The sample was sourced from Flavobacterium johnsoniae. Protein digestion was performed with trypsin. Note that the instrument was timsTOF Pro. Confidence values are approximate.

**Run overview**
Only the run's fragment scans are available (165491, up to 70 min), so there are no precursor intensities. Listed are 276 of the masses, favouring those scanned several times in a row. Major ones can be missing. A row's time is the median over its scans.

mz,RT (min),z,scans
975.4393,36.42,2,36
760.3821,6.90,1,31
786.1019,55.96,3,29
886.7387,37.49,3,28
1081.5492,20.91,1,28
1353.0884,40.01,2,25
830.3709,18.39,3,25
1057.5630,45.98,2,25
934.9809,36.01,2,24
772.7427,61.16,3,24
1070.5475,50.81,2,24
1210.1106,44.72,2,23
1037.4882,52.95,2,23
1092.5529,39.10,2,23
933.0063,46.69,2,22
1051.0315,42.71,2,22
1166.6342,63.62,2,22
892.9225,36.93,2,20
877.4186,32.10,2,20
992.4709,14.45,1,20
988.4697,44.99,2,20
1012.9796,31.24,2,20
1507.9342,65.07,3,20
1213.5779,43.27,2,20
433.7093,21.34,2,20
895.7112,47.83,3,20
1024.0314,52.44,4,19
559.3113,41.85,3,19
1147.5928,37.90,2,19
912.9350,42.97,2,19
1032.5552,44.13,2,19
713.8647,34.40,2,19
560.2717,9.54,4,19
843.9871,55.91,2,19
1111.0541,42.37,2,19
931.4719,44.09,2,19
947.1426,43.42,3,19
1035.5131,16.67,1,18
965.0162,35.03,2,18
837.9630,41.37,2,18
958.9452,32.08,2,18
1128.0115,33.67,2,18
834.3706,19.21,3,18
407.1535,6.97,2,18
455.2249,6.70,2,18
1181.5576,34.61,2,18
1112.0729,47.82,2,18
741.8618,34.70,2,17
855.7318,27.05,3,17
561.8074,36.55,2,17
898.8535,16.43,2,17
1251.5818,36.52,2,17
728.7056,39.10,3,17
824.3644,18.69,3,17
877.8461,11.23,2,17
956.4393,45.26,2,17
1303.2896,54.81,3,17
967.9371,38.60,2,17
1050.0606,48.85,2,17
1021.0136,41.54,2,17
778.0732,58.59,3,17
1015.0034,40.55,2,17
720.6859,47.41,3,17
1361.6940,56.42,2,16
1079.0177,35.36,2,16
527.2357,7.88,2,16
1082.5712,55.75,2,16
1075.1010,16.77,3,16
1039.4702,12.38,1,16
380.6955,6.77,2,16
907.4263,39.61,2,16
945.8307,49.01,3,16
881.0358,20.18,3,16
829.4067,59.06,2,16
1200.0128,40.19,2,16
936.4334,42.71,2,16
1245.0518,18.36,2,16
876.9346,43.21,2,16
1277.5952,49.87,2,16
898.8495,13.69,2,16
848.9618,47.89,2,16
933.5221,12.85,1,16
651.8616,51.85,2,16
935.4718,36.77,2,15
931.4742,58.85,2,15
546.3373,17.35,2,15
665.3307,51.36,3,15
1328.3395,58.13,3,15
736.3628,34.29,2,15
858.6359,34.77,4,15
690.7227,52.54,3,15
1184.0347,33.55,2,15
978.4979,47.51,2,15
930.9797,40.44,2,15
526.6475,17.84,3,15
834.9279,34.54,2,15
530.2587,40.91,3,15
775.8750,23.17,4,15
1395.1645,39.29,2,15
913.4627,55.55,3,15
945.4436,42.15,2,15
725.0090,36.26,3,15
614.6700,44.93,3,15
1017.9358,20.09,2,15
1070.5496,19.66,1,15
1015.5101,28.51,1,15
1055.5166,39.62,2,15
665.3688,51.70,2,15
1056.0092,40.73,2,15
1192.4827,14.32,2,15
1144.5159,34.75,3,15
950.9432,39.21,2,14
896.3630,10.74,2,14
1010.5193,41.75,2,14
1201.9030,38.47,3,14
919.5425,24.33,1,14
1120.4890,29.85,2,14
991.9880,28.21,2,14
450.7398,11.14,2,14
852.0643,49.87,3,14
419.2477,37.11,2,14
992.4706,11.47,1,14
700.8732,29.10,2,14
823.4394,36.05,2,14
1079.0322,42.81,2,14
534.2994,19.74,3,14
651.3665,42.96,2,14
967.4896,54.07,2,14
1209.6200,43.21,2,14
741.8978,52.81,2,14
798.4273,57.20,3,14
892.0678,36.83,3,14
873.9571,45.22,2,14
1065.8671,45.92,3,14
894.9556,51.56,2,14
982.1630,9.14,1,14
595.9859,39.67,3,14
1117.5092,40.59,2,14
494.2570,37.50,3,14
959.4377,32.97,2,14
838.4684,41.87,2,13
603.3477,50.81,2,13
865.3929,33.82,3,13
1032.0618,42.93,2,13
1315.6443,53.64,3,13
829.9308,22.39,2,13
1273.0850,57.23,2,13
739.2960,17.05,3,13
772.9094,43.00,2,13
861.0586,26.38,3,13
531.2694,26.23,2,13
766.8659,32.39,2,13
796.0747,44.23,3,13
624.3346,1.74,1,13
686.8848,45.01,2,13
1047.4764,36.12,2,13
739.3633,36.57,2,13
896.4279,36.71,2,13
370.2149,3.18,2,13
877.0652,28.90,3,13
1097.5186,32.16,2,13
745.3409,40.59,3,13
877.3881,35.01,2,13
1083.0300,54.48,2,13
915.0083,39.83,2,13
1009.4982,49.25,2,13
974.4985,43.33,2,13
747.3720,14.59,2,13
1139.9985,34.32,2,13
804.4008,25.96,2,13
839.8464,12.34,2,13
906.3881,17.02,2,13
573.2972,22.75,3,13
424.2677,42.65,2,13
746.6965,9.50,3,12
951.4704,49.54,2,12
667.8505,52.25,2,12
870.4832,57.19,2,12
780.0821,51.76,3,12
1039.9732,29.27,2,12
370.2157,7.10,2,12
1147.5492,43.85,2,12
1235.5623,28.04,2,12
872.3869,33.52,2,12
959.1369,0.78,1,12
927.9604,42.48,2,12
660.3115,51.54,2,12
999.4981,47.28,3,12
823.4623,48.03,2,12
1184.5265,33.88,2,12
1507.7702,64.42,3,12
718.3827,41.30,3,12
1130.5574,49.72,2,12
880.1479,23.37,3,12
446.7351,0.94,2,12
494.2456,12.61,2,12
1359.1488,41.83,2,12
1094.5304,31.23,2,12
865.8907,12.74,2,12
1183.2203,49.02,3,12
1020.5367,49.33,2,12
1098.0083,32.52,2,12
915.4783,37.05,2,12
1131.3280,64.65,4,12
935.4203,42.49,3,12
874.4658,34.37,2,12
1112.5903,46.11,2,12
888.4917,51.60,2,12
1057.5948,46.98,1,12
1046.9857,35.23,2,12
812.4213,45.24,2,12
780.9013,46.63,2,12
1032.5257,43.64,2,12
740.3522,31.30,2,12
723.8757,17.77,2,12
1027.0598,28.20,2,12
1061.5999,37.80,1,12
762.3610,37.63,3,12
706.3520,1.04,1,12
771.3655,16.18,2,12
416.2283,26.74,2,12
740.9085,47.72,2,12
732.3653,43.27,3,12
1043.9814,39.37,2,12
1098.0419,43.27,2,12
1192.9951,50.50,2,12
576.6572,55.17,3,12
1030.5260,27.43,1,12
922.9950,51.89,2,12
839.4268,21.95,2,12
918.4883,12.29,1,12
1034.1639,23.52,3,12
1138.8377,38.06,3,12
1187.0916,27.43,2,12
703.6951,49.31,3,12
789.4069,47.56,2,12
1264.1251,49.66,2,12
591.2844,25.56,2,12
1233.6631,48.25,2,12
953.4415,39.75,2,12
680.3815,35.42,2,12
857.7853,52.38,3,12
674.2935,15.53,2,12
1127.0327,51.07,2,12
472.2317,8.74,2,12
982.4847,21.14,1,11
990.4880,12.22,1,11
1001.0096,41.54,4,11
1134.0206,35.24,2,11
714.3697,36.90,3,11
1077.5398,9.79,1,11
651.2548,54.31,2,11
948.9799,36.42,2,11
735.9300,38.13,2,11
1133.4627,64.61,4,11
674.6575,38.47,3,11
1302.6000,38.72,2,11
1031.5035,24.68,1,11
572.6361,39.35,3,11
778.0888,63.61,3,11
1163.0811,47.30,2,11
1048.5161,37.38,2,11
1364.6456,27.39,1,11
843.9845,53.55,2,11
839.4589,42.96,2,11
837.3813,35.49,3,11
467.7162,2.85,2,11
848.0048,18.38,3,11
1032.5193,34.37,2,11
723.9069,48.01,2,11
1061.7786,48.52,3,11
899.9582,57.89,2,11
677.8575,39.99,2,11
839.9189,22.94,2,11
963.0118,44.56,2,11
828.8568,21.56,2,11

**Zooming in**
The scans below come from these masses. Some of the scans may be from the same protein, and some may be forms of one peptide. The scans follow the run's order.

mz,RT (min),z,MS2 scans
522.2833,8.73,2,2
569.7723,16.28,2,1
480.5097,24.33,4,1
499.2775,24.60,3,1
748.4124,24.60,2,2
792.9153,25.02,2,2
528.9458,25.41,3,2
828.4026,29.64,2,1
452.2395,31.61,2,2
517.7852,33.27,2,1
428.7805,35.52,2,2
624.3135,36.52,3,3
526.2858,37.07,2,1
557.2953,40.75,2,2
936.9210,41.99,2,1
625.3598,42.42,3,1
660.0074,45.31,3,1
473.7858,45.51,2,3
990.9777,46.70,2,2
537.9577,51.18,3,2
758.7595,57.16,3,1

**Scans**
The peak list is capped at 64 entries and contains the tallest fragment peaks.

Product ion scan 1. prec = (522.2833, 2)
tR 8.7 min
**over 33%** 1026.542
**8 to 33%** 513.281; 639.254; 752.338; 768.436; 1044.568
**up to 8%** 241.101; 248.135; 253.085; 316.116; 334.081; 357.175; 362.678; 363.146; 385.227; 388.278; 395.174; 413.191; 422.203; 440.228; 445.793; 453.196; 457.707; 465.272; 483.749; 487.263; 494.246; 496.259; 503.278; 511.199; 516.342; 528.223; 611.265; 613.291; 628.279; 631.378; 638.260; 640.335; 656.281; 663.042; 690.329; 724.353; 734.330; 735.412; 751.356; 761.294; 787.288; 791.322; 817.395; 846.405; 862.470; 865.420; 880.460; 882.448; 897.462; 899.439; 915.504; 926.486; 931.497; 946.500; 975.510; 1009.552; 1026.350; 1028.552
Suggested sequence: QFHDQIKK (confidence 0.99)
From: Restriction modification system DNA specificity domain protein (Fjoh_4394, A5FBL2)
Peak identities: 248.14 -> a2; 357.18 -> int(DQI); 413.19 -> b3; 440.23 -> b7-H2O^2+; 511.20 -> b4-NH3; 513.28 -> precursor-H2O^2+; 516.34 -> y4; 528.22 -> b4; 631.38 -> y5; 638.26 -> b5-H2O; 639.25 -> b5-NH3; 656.28 -> b5; 751.36 -> b6-H2O; 752.34 -> b6-NH3; 768.44 -> y6; 897.46 -> b7; 915.50 -> y7

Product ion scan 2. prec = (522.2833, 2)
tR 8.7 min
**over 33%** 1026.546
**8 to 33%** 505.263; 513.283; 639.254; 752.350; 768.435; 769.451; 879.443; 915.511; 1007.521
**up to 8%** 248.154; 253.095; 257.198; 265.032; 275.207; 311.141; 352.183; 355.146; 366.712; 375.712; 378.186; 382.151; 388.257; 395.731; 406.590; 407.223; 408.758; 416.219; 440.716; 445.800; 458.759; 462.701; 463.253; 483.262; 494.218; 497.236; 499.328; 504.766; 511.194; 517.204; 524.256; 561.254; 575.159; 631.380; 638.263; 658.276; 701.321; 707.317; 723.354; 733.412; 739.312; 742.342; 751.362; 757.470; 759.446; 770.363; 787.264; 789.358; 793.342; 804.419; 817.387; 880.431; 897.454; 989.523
Same precursor as scan 1 and at about the same time. The peaks in common include scan 1's b7, y5, y6 and y7.
Suggested sequence: QFHDQIKK (confidence 0.99)
From: Restriction modification system DNA specificity domain protein (Fjoh_4394, A5FBL2)
Peak identities: 257.20 -> y2-H2O; 275.21 -> y2; 375.71 -> y6-H2O^2+; 440.72 -> b7-NH3^2+; 499.33 -> y4-NH3; 511.19 -> b4-NH3; 513.28 -> precursor-H2O^2+; 631.38 -> y5; 638.26 -> b5-H2O; 639.25 -> b5-NH3; 751.36 -> b6-H2O; 768.44 -> y6; 879.44 -> b7-H2O; 880.43 -> b7-NH3; 897.45 -> b7; 915.51 -> y7

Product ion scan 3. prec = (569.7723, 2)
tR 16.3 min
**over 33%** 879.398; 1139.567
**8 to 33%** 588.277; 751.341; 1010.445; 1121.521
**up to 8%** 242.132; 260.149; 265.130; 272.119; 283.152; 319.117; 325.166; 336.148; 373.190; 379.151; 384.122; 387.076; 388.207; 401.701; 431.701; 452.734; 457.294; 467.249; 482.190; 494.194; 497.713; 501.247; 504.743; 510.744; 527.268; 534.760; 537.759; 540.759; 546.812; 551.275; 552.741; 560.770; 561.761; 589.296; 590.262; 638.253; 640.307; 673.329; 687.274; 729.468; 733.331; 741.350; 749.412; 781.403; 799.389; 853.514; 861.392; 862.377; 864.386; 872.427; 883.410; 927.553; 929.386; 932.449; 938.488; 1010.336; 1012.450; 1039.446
Suggested sequence: KMQYSYYR (confidence 0.99)
From: Restriction modification system DNA specificity domain protein (Fjoh_4394, A5FBL2)
Peak identities: 242.13 -> b2-H2O; 388.21 -> b3; 501.25 -> y3; 551.28 -> b4; 560.77 -> precursor-H2O^2+; 588.28 -> y4; 733.33 -> y5-H2O; 751.34 -> y5; 861.39 -> y6-H2O; 862.38 -> y6-NH3; 879.40 -> y6; 1010.45 -> y7

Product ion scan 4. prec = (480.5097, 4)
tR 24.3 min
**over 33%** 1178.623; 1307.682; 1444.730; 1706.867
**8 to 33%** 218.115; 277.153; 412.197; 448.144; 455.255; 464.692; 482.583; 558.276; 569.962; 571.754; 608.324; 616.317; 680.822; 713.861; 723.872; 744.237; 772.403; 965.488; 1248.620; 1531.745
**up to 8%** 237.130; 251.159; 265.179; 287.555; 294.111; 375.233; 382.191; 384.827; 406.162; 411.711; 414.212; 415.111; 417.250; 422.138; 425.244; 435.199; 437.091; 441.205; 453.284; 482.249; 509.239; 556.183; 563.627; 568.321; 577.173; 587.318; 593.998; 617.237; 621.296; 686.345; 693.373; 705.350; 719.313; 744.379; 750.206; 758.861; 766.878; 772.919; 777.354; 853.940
Suggested sequence: VLYVHESIREEFNKR (confidence 0.99)
From: Glyceraldehyde-3-phosphate dehydrogenase (NADP+) (SAMN05444388_102438, A0A1M5J9N3)
Peak identities: 277.15 -> int(LY); 406.16 -> int(EEF); 411.71 -> y6^2+; 417.25 -> y3; 482.25 -> y11^3+; 693.37 -> y5; 713.86 -> y11-H2O^2+; 772.40 -> y12^2+; 853.94 -> y13^2+; 1178.62 -> y9; 1307.68 -> y10; 1444.73 -> y11; 1706.87 -> y13

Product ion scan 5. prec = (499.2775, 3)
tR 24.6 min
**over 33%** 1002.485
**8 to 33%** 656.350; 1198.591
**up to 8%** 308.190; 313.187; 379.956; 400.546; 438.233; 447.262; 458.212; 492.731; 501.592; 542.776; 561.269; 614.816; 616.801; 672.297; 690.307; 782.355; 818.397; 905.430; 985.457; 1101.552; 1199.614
Suggested sequence: AIIPVPSKEEQER (confidence 0.99)
From: Restriction modification system DNA specificity domain protein (Fjoh_4394, A5FBL2)
Peak identities: 313.19 -> int(PSK); 542.78 -> y9-NH3^2+; 561.27 -> y4; 656.35 -> y11^2+; 672.30 -> y5-H2O; 690.31 -> y5; 818.40 -> y6; 905.43 -> y7; 985.46 -> y8-NH3; 1002.49 -> y8; 1101.55 -> y9; 1198.59 -> y10

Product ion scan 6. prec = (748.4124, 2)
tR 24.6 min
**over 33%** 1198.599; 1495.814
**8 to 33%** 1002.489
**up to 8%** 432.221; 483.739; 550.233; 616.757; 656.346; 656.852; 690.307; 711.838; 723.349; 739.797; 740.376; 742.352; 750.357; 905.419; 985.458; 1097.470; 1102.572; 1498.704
Same neutral mass as scan 5, at another charge and at about the same time. Recurring here: scan 5's y5, y7, y8, y10 and y11^2+.
Suggested sequence: AIIPVPSKEEQER (confidence 0.99)
From: Restriction modification system DNA specificity domain protein (Fjoh_4394, A5FBL2)
Peak identities: 432.22 -> y3; 656.35 -> y11^2+; 690.31 -> y5; 905.42 -> y7; 985.46 -> y8-NH3; 1002.49 -> y8; 1198.60 -> y10; 1495.81 -> precursor

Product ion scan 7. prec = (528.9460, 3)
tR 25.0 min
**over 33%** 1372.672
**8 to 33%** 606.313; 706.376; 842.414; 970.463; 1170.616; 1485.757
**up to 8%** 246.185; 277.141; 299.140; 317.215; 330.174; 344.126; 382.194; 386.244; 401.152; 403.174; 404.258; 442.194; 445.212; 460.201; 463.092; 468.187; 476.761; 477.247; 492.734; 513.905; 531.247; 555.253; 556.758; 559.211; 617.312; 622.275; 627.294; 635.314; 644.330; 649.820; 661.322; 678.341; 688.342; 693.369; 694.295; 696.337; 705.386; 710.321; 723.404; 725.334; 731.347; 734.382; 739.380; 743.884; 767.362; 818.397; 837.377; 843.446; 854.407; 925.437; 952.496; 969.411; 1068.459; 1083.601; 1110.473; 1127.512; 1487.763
Suggested sequence: VLSDSIQHVSDSAVK (confidence 0.99)
From: Restriction modification system DNA specificity domain protein (Fjoh_4394, A5FBL2)
Peak identities: 246.19 -> y2; 317.22 -> y3; 386.24 -> y4-H2O; 404.26 -> y4; 477.25 -> y9-NH3^2+; 606.31 -> y6; 661.32 -> b13-H2O^2+; 678.34 -> y13-NH3^2+; 688.34 -> y7-NH3; 705.39 -> y7; 734.38 -> y14-H2O^2+; 952.50 -> y9-H2O; 1083.60 -> y10; 1170.62 -> y11; 1372.67 -> y13; 1485.76 -> y14

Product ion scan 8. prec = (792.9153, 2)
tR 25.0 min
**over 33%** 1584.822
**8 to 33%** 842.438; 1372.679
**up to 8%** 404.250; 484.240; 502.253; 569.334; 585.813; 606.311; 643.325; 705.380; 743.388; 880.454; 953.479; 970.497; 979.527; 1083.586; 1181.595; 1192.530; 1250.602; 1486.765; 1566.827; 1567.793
The same neutral mass as scan 7, in a different charge state and at about the same time. Recurring here: scan 7's y4, y6, y7, y10 and y13.
Suggested sequence: VLSDSIQHVSDSAVK (confidence 0.99)
From: Restriction modification system DNA specificity domain protein (Fjoh_4394, A5FBL2)
Peak identities: 404.25 -> y4; 484.24 -> b5-H2O; 502.25 -> b5; 585.81 -> y11^2+; 606.31 -> y6; 643.33 -> y12^2+; 705.38 -> y7; 743.39 -> b7; 842.44 -> y8; 880.45 -> b8; 953.48 -> y9-NH3; 970.50 -> y9; 979.53 -> b9; 1083.59 -> y10; 1181.60 -> b11; 1250.60 -> b12-H2O; 1372.68 -> y13; 1584.82 -> precursor

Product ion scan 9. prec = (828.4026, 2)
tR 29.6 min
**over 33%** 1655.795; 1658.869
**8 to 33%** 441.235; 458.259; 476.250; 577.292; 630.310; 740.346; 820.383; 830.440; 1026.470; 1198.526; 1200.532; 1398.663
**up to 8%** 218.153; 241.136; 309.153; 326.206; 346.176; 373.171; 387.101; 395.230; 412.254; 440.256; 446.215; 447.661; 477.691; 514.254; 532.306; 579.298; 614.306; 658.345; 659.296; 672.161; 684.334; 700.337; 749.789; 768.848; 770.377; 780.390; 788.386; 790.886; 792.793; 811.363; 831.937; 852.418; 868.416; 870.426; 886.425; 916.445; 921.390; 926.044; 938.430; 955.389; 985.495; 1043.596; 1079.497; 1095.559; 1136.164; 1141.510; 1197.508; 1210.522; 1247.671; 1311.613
Suggested sequence: SGLSLGDASQYTNGSAK (confidence 0.99)
From: Aerobic C4-dicarboxylate transport protein (SAMN05444388_11412, A0A1M5UII8)
Peak identities: 218.15 -> y2; 373.17 -> int(SLGD); 440.26 -> b5-H2O; 458.26 -> b5; 476.25 -> y5; 577.29 -> y6; 630.31 -> b7; 740.35 -> y7; 770.38 -> b9-H2O; 788.39 -> b9; 868.42 -> y8; 916.45 -> b10; 938.43 -> y9-NH3; 1026.47 -> y10; 1079.50 -> b11; 1141.51 -> y11; 1198.53 -> y12; 1311.61 -> y13; 1398.66 -> y14; 1655.80 -> precursor

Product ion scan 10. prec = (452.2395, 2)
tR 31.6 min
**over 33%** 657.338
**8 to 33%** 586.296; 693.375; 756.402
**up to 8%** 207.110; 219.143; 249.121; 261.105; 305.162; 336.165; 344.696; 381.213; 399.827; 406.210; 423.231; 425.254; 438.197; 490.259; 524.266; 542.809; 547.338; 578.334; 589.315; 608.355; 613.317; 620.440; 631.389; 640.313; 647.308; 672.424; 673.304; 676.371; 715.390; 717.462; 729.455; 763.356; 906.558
Suggested sequence: FVAYFTR (confidence 0.99)
From: Restriction modification system DNA specificity domain protein (Fjoh_4394, A5FBL2)
Peak identities: 249.12 -> int(FT); 406.21 -> y3-NH3; 423.23 -> y3; 586.30 -> y4; 640.31 -> y5-NH3; 657.34 -> y5; 756.40 -> y6

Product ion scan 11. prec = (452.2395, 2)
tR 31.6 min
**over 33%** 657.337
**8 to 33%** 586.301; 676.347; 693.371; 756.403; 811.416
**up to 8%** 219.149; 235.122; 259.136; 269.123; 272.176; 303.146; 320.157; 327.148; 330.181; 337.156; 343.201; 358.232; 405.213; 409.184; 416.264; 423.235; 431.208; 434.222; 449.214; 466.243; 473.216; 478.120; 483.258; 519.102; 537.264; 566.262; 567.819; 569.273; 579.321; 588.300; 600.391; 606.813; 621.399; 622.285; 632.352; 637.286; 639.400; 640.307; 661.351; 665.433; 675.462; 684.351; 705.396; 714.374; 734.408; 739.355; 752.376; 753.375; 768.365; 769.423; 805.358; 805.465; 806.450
The same precursor as scan 10 and at about the same time. Recurring here: that scan's y3, y4, y5 and y6.
Suggested sequence: FVAYFTR (confidence 0.99)
From: Restriction modification system DNA specificity domain protein (Fjoh_4394, A5FBL2)
Peak identities: 219.15 -> a2; 259.14 -> y2-NH3; 423.24 -> y3; 569.27 -> y4-NH3; 586.30 -> y4; 640.31 -> y5-NH3; 657.34 -> y5; 756.40 -> y6

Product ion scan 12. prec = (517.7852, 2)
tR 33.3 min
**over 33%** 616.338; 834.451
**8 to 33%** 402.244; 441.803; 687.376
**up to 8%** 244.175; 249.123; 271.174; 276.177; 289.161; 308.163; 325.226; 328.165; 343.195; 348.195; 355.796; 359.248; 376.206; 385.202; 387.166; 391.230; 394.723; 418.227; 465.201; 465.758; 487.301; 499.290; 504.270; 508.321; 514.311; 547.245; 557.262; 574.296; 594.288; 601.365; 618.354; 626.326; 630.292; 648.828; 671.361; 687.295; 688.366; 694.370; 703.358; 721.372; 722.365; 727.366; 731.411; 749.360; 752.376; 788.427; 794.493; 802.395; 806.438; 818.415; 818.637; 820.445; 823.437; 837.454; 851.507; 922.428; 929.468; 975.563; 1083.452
Suggested sequence: TVFAVDNRI (confidence 0.95)
From: DoxX protein (SAMN05444388_104274, A0A1M5MSD9)
Peak identities: 271.17 -> y2-NH3; 348.20 -> b3; 402.24 -> y3; 616.34 -> y5; 687.38 -> y6; 834.45 -> y7

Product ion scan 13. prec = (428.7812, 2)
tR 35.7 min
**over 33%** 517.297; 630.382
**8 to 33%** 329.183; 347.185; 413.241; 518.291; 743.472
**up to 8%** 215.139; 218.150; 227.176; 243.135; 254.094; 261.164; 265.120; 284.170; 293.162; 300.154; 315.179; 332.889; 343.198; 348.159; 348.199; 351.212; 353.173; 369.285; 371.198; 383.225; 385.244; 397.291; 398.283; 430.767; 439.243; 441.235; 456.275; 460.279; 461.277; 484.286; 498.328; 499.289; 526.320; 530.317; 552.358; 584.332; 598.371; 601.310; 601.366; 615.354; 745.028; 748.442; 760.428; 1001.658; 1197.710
Suggested sequence: LILGLEAK (confidence 0.99)
From: Glyceraldehyde-3-phosphate dehydrogenase (NADP+) (SAMN05444388_102438, A0A1M5J9N3)
Peak identities: 215.14 -> int(LE-CO); 218.15 -> y2; 227.18 -> b2; 243.14 -> int(LE); 300.15 -> int(GLE); 329.18 -> y3-H2O; 413.24 -> int(LGLE); 460.28 -> y4; 499.29 -> y5-H2O; 517.30 -> y5; 630.38 -> y6; 743.47 -> y7

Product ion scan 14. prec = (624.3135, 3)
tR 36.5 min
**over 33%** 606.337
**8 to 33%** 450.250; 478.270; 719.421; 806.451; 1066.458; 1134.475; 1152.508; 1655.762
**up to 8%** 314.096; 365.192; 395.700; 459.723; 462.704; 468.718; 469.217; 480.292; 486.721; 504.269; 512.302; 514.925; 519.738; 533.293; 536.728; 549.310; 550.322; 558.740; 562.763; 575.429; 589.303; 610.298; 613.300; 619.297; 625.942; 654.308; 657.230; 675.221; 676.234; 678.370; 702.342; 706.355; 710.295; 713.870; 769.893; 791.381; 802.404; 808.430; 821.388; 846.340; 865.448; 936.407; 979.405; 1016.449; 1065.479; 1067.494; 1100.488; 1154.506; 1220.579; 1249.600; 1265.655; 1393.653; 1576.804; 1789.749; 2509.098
Suggested sequence: VQHLPMDDESIGVFQR (confidence 0.99)
From: Restriction modification system DNA specificity domain protein (Fjoh_4394, A5FBL2)
Peak identities: 365.19 -> b3; 450.25 -> y3; 468.72 -> b8^2+; 478.27 -> b4; 549.31 -> y4; 589.30 -> y5-NH3; 606.34 -> y5; 702.34 -> b13-H2O^2+; 719.42 -> y6; 806.45 -> y7; 821.39 -> b7; 936.41 -> b8; 1065.48 -> b9; 1134.48 -> b10-H2O; 1152.51 -> b10; 1393.65 -> y12

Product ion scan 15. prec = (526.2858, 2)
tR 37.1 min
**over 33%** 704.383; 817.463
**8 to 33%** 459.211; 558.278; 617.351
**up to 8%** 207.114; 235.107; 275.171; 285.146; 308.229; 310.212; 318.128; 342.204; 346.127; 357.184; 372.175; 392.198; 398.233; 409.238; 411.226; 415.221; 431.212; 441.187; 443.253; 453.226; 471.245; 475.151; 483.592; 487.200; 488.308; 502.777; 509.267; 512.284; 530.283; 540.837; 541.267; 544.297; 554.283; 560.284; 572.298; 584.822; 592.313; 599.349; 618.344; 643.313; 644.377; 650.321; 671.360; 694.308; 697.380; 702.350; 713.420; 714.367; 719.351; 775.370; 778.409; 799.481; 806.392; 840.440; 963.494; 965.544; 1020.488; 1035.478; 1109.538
Suggested sequence: SFLSEELVK (confidence 0.99)
From: Restriction modification system DNA specificity domain protein (Fjoh_4394, A5FBL2)
Peak identities: 207.11 -> a2; 235.11 -> b2; 342.20 -> int(ELV); 346.13 -> int(SEE); 372.18 -> int(EEL); 409.24 -> y7^2+; 459.21 -> int(LSEE); 471.25 -> int(EELV); 488.31 -> y4; 617.35 -> y5; 704.38 -> y6; 806.39 -> b7; 817.46 -> y7

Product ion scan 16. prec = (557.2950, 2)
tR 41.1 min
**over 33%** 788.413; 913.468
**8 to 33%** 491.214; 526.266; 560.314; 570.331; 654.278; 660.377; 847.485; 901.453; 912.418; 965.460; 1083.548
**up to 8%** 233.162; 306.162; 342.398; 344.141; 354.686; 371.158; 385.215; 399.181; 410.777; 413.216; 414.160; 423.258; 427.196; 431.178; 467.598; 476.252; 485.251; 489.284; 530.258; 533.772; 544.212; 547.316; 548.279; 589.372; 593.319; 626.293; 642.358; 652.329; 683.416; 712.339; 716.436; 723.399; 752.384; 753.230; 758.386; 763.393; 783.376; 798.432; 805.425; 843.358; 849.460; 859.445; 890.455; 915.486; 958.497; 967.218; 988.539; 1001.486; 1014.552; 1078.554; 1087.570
Suggested sequence: TVDDIFYIK (confidence 0.99)
From: Restriction modification system DNA specificity domain protein (Fjoh_4394, A5FBL2)
Peak identities: 423.26 -> y3; 431.18 -> b4; 491.21 -> int(DDIF); 570.33 -> y4; 683.42 -> y5; 798.43 -> y6; 913.47 -> y7

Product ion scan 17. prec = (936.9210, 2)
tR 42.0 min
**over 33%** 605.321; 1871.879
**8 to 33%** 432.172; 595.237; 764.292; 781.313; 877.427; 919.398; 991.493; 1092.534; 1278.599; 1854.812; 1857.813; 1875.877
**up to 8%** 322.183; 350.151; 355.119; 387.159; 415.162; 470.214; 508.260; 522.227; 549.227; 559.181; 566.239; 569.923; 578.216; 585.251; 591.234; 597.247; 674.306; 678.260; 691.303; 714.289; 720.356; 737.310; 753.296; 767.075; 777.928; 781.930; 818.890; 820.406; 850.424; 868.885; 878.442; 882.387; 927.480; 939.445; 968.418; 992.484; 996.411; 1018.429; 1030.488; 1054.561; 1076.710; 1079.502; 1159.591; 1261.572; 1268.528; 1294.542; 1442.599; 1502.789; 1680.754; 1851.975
Suggested sequence: SSQEYWTNGTNPWFR (confidence 0.99)
From: Restriction modification system DNA specificity domain protein (Fjoh_4394, A5FBL2)
Peak identities: 322.18 -> y2; 350.15 -> int(YW); 387.16 -> int(NGTN); 432.17 -> b4; 508.26 -> y3; 578.22 -> b5-NH3; 595.24 -> b5; 605.32 -> y4; 764.29 -> b6-NH3; 781.31 -> b6; 820.41 -> y6; 877.43 -> y7; 991.49 -> y8; 996.41 -> b8; 1092.53 -> y9; 1261.57 -> y10-NH3; 1268.53 -> b11; 1278.60 -> y10; 1680.75 -> y13-H2O

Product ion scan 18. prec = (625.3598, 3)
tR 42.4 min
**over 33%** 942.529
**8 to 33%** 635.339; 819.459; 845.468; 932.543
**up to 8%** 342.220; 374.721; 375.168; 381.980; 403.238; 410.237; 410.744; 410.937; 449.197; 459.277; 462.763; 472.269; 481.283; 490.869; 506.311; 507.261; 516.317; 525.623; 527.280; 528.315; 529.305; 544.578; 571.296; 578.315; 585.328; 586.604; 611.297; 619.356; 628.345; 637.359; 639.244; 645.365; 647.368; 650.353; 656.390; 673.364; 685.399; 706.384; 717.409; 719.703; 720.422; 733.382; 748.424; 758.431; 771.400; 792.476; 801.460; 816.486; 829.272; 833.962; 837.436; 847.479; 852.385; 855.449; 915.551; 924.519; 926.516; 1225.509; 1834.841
Suggested sequence: LKEYTIAIPSLEIQQK (confidence 0.99)
From: Restriction modification system DNA specificity domain protein (Fjoh_4394, A5FBL2)
Peak identities: 374.72 -> b6^2+; 403.24 -> y3; 410.24 -> b7^2+; 462.76 -> y8-H2O^2+; 516.32 -> y4; 528.32 -> y9^2+; 619.36 -> precursor-H2O^3+; 635.34 -> b5; 645.37 -> y5; 748.42 -> b6; 758.43 -> y6; 801.46 -> b7-H2O; 819.46 -> b7; 845.47 -> y7; 924.52 -> y8-H2O; 932.54 -> b8; 942.53 -> y8

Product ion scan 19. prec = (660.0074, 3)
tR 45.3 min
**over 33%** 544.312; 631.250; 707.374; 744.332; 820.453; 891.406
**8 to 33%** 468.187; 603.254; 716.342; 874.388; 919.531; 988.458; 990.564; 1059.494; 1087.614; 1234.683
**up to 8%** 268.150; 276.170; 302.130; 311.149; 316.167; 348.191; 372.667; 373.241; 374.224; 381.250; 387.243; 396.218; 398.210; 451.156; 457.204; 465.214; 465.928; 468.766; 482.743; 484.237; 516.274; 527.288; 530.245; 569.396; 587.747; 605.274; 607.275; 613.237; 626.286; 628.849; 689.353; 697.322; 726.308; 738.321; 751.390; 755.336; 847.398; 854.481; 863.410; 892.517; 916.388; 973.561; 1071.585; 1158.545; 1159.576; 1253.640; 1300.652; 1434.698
Suggested sequence: HSENYIFPAVLYPVNSK (confidence 0.99)
From: Glyceraldehyde-3-phosphate dehydrogenase (NADP+) (SAMN05444388_102438, A0A1M5J9N3)
Peak identities: 316.17 -> int(FPA); 348.19 -> y3; 372.67 -> b6^2+; 381.25 -> int(PAVL); 451.16 -> b4-NH3; 468.19 -> b4; 527.29 -> y5-NH3; 530.25 -> b9^2+; 544.31 -> y5; 603.25 -> a5; 613.24 -> b5-H2O; 631.25 -> b5; 689.35 -> y6-H2O; 707.37 -> y6; 716.34 -> a6; 726.31 -> b6-H2O; 744.33 -> b6; 820.45 -> y7; 863.41 -> a7; 874.39 -> b7-NH3; 891.41 -> b7; 919.53 -> y8; 988.46 -> b8; 990.56 -> y9; 1059.49 -> b9; 1087.61 -> y10; 1158.55 -> b10; 1234.68 -> y11; 1253.64 -> b11-H2O; 1434.70 -> b12

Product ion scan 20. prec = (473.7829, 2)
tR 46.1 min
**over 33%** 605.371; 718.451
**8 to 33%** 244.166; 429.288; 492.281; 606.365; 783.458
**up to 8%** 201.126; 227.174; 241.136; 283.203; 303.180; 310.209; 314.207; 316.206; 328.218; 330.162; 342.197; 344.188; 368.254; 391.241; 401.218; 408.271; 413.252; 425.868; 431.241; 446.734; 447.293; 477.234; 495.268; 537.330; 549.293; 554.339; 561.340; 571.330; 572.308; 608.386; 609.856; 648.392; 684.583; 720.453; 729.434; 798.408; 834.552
Suggested sequence: DLLLTFPK (confidence 0.99)
From: Restriction modification system DNA specificity domain protein (Fjoh_4394, A5FBL2)
Peak identities: 201.13 -> a2; 227.17 -> int(LL); 244.17 -> y2; 314.21 -> a3; 342.20 -> b3; 391.24 -> y3; 492.28 -> y4; 605.37 -> y5; 718.45 -> y6

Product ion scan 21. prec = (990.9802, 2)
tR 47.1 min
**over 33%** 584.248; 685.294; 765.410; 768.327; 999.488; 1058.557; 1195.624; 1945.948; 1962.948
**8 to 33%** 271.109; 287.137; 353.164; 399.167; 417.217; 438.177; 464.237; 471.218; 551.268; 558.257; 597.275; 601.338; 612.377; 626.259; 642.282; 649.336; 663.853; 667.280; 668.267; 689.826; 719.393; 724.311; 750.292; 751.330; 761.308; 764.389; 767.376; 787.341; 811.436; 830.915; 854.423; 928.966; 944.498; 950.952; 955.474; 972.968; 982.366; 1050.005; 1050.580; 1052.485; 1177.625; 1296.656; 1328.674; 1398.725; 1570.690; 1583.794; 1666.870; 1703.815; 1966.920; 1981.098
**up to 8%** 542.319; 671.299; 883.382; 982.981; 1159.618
Suggested sequence: (pyro)-QWTGQTTPVFSTISSTEK (confidence 0.99)
From: Glyceraldehyde-3-phosphate dehydrogenase (NADP+) (SAMN05444388_102438, A0A1M5J9N3)
Peak identities: 287.14 -> int(TGQ); 399.17 -> b3; 438.18 -> b4-H2O; 464.24 -> y4; 551.27 -> y5; 584.25 -> b5; 667.28 -> b6-H2O; 668.27 -> b6-NH3; 685.29 -> b6; 765.41 -> y7; 768.33 -> b7-H2O; 999.49 -> y9; 1177.63 -> y11-H2O; 1195.62 -> y11; 1296.66 -> y12

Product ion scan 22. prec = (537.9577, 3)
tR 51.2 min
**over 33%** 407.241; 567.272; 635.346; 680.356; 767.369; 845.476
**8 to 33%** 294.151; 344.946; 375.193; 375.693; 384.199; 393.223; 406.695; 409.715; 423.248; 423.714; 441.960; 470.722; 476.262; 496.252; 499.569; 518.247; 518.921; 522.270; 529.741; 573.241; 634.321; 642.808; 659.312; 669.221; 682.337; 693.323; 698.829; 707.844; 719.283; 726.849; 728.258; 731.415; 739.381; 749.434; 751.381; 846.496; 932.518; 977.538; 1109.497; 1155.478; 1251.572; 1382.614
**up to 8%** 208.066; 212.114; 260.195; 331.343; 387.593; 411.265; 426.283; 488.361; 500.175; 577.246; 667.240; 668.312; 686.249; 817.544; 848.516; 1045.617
Suggested sequence: HGVLC(cam)ISPLLEAFR (confidence 0.99)
From: Glyceraldehyde-3-phosphate dehydrogenase (NADP+) (SAMN05444388_102438, A0A1M5J9N3)
Peak identities: 294.15 -> b3; 375.19 -> b7-H2O^2+; 384.20 -> b7^2+; 393.22 -> y3; 407.24 -> b4; 423.25 -> y7^2+; 423.71 -> b8-H2O^2+; 522.27 -> y4; 567.27 -> b5; 635.35 -> y5; 680.36 -> b6; 731.42 -> y6-NH3; 845.48 -> y7; 932.52 -> y8; 977.54 -> b9; 1045.62 -> y9

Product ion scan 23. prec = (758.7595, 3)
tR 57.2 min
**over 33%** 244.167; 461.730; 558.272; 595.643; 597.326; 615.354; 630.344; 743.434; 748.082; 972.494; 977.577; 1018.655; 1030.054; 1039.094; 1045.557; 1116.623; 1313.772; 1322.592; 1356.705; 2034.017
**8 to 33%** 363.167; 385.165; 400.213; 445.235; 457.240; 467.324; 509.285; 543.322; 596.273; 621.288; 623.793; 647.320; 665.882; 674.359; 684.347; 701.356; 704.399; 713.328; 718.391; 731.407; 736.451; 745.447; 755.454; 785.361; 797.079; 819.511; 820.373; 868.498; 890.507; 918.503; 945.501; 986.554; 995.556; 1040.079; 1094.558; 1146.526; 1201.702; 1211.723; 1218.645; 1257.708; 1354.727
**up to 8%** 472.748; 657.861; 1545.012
Suggested sequence: VVSILDKFDVLTNSISEGLPK (confidence 0.90)
From: Restriction modification system DNA specificity domain protein (Fjoh_4394, A5FBL2)
Peak identities: 244.17 -> y2; 472.75 -> y9^2+; 509.29 -> b9^2+; 543.32 -> y5; 615.35 -> b11^2+; 630.34 -> y6; 665.88 -> b12^2+; 743.43 -> y7; 755.45 -> b7; 986.55 -> y18-NH3^2+; 1030.05 -> y19-NH3^2+; 1045.56 -> y10; 1116.62 -> b10; 1211.72 -> b11-H2O; 1257.71 -> y12; 1354.73 -> y13-H2O

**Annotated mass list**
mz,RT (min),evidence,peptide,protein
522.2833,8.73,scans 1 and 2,QFHDQIKK,Restriction modification system DNA specificity domain protein (A5FBL2)
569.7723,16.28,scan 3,KMQYSYYR,Restriction modification system DNA specificity domain protein (A5FBL2)
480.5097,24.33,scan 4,VLYVHESIREEFNKR,Glyceraldehyde-3-phosphate dehydrogenase (NADP+) (A0A1M5J9N3)
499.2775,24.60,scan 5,AIIPVPSKEEQER,Restriction modification system DNA specificity domain protein (A5FBL2)
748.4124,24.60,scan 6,AIIPVPSKEEQER,Restriction modification system DNA specificity domain protein (A5FBL2)
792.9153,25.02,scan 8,VLSDSIQHVSDSAVK,Restriction modification system DNA specificity domain protein (A5FBL2)
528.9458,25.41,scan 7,VLSDSIQHVSDSAVK,Restriction modification system DNA specificity domain protein (A5FBL2)
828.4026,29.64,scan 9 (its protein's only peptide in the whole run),SGLSLGDASQYTNGSAK,Aerobic C4-dicarboxylate transport protein (A0A1M5UII8) (rests on one peptide)
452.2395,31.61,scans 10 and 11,FVAYFTR,Restriction modification system DNA specificity domain protein (A5FBL2)
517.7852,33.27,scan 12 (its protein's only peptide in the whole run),TVFAVDNRI,DoxX protein (A0A1M5MSD9) (rests on one peptide)
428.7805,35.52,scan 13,LILGLEAK,Glyceraldehyde-3-phosphate dehydrogenase (NADP+) (A0A1M5J9N3)
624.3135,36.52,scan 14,VQHLPMDDESIGVFQR,Restriction modification system DNA specificity domain protein (A5FBL2)
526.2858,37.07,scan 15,SFLSEELVK,Restriction modification system DNA specificity domain protein (A5FBL2)
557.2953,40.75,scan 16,TVDDIFYIK,Restriction modification system DNA specificity domain protein (A5FBL2)
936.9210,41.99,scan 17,SSQEYWTNGTNPWFR,Restriction modification system DNA specificity domain protein (A5FBL2)
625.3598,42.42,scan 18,LKEYTIAIPSLEIQQK,Restriction modification system DNA specificity domain protein (A5FBL2)
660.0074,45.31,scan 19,HSENYIFPAVLYPVNSK,Glyceraldehyde-3-phosphate dehydrogenase (NADP+) (A0A1M5J9N3)
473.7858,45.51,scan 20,DLLLTFPK,Restriction modification system DNA specificity domain protein (A5FBL2)
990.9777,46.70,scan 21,(pyro)-QWTGQTTPVFSTISSTEK,Glyceraldehyde-3-phosphate dehydrogenase (NADP+) (A0A1M5J9N3)
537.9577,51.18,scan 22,HGVLC(cam)ISPLLEAFR,Glyceraldehyde-3-phosphate dehydrogenase (NADP+) (A0A1M5J9N3)
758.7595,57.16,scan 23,VVSILDKFDVLTNSISEGLPK,Restriction modification system DNA specificity domain protein (A5FBL2)

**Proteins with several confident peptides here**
- Scans 1, 2, 3, 5, 6, 7, 8, 10, 11, 14, 15, 16, 17, 18, 20 and 23: 12 peptides of Restriction modification system DNA specificity domain protein (Fjoh_4394, A5FBL2). These scans cover residues 17-25, 33-47, 57-71, 151-166, 193-200, 211-226, 261-269, 322-328, 331-338, 356-389 and 403-410 of its 414 residues.
- Scans 4, 13, 19, 21 and 22: 5 peptides of Glyceraldehyde-3-phosphate dehydrogenase (NADP+) (SAMN05444388_102438, A0A1M5J9N3). These scans cover residues 27-44, 200-213, 268-275, 310-324 and 378-394 of its 526 residues.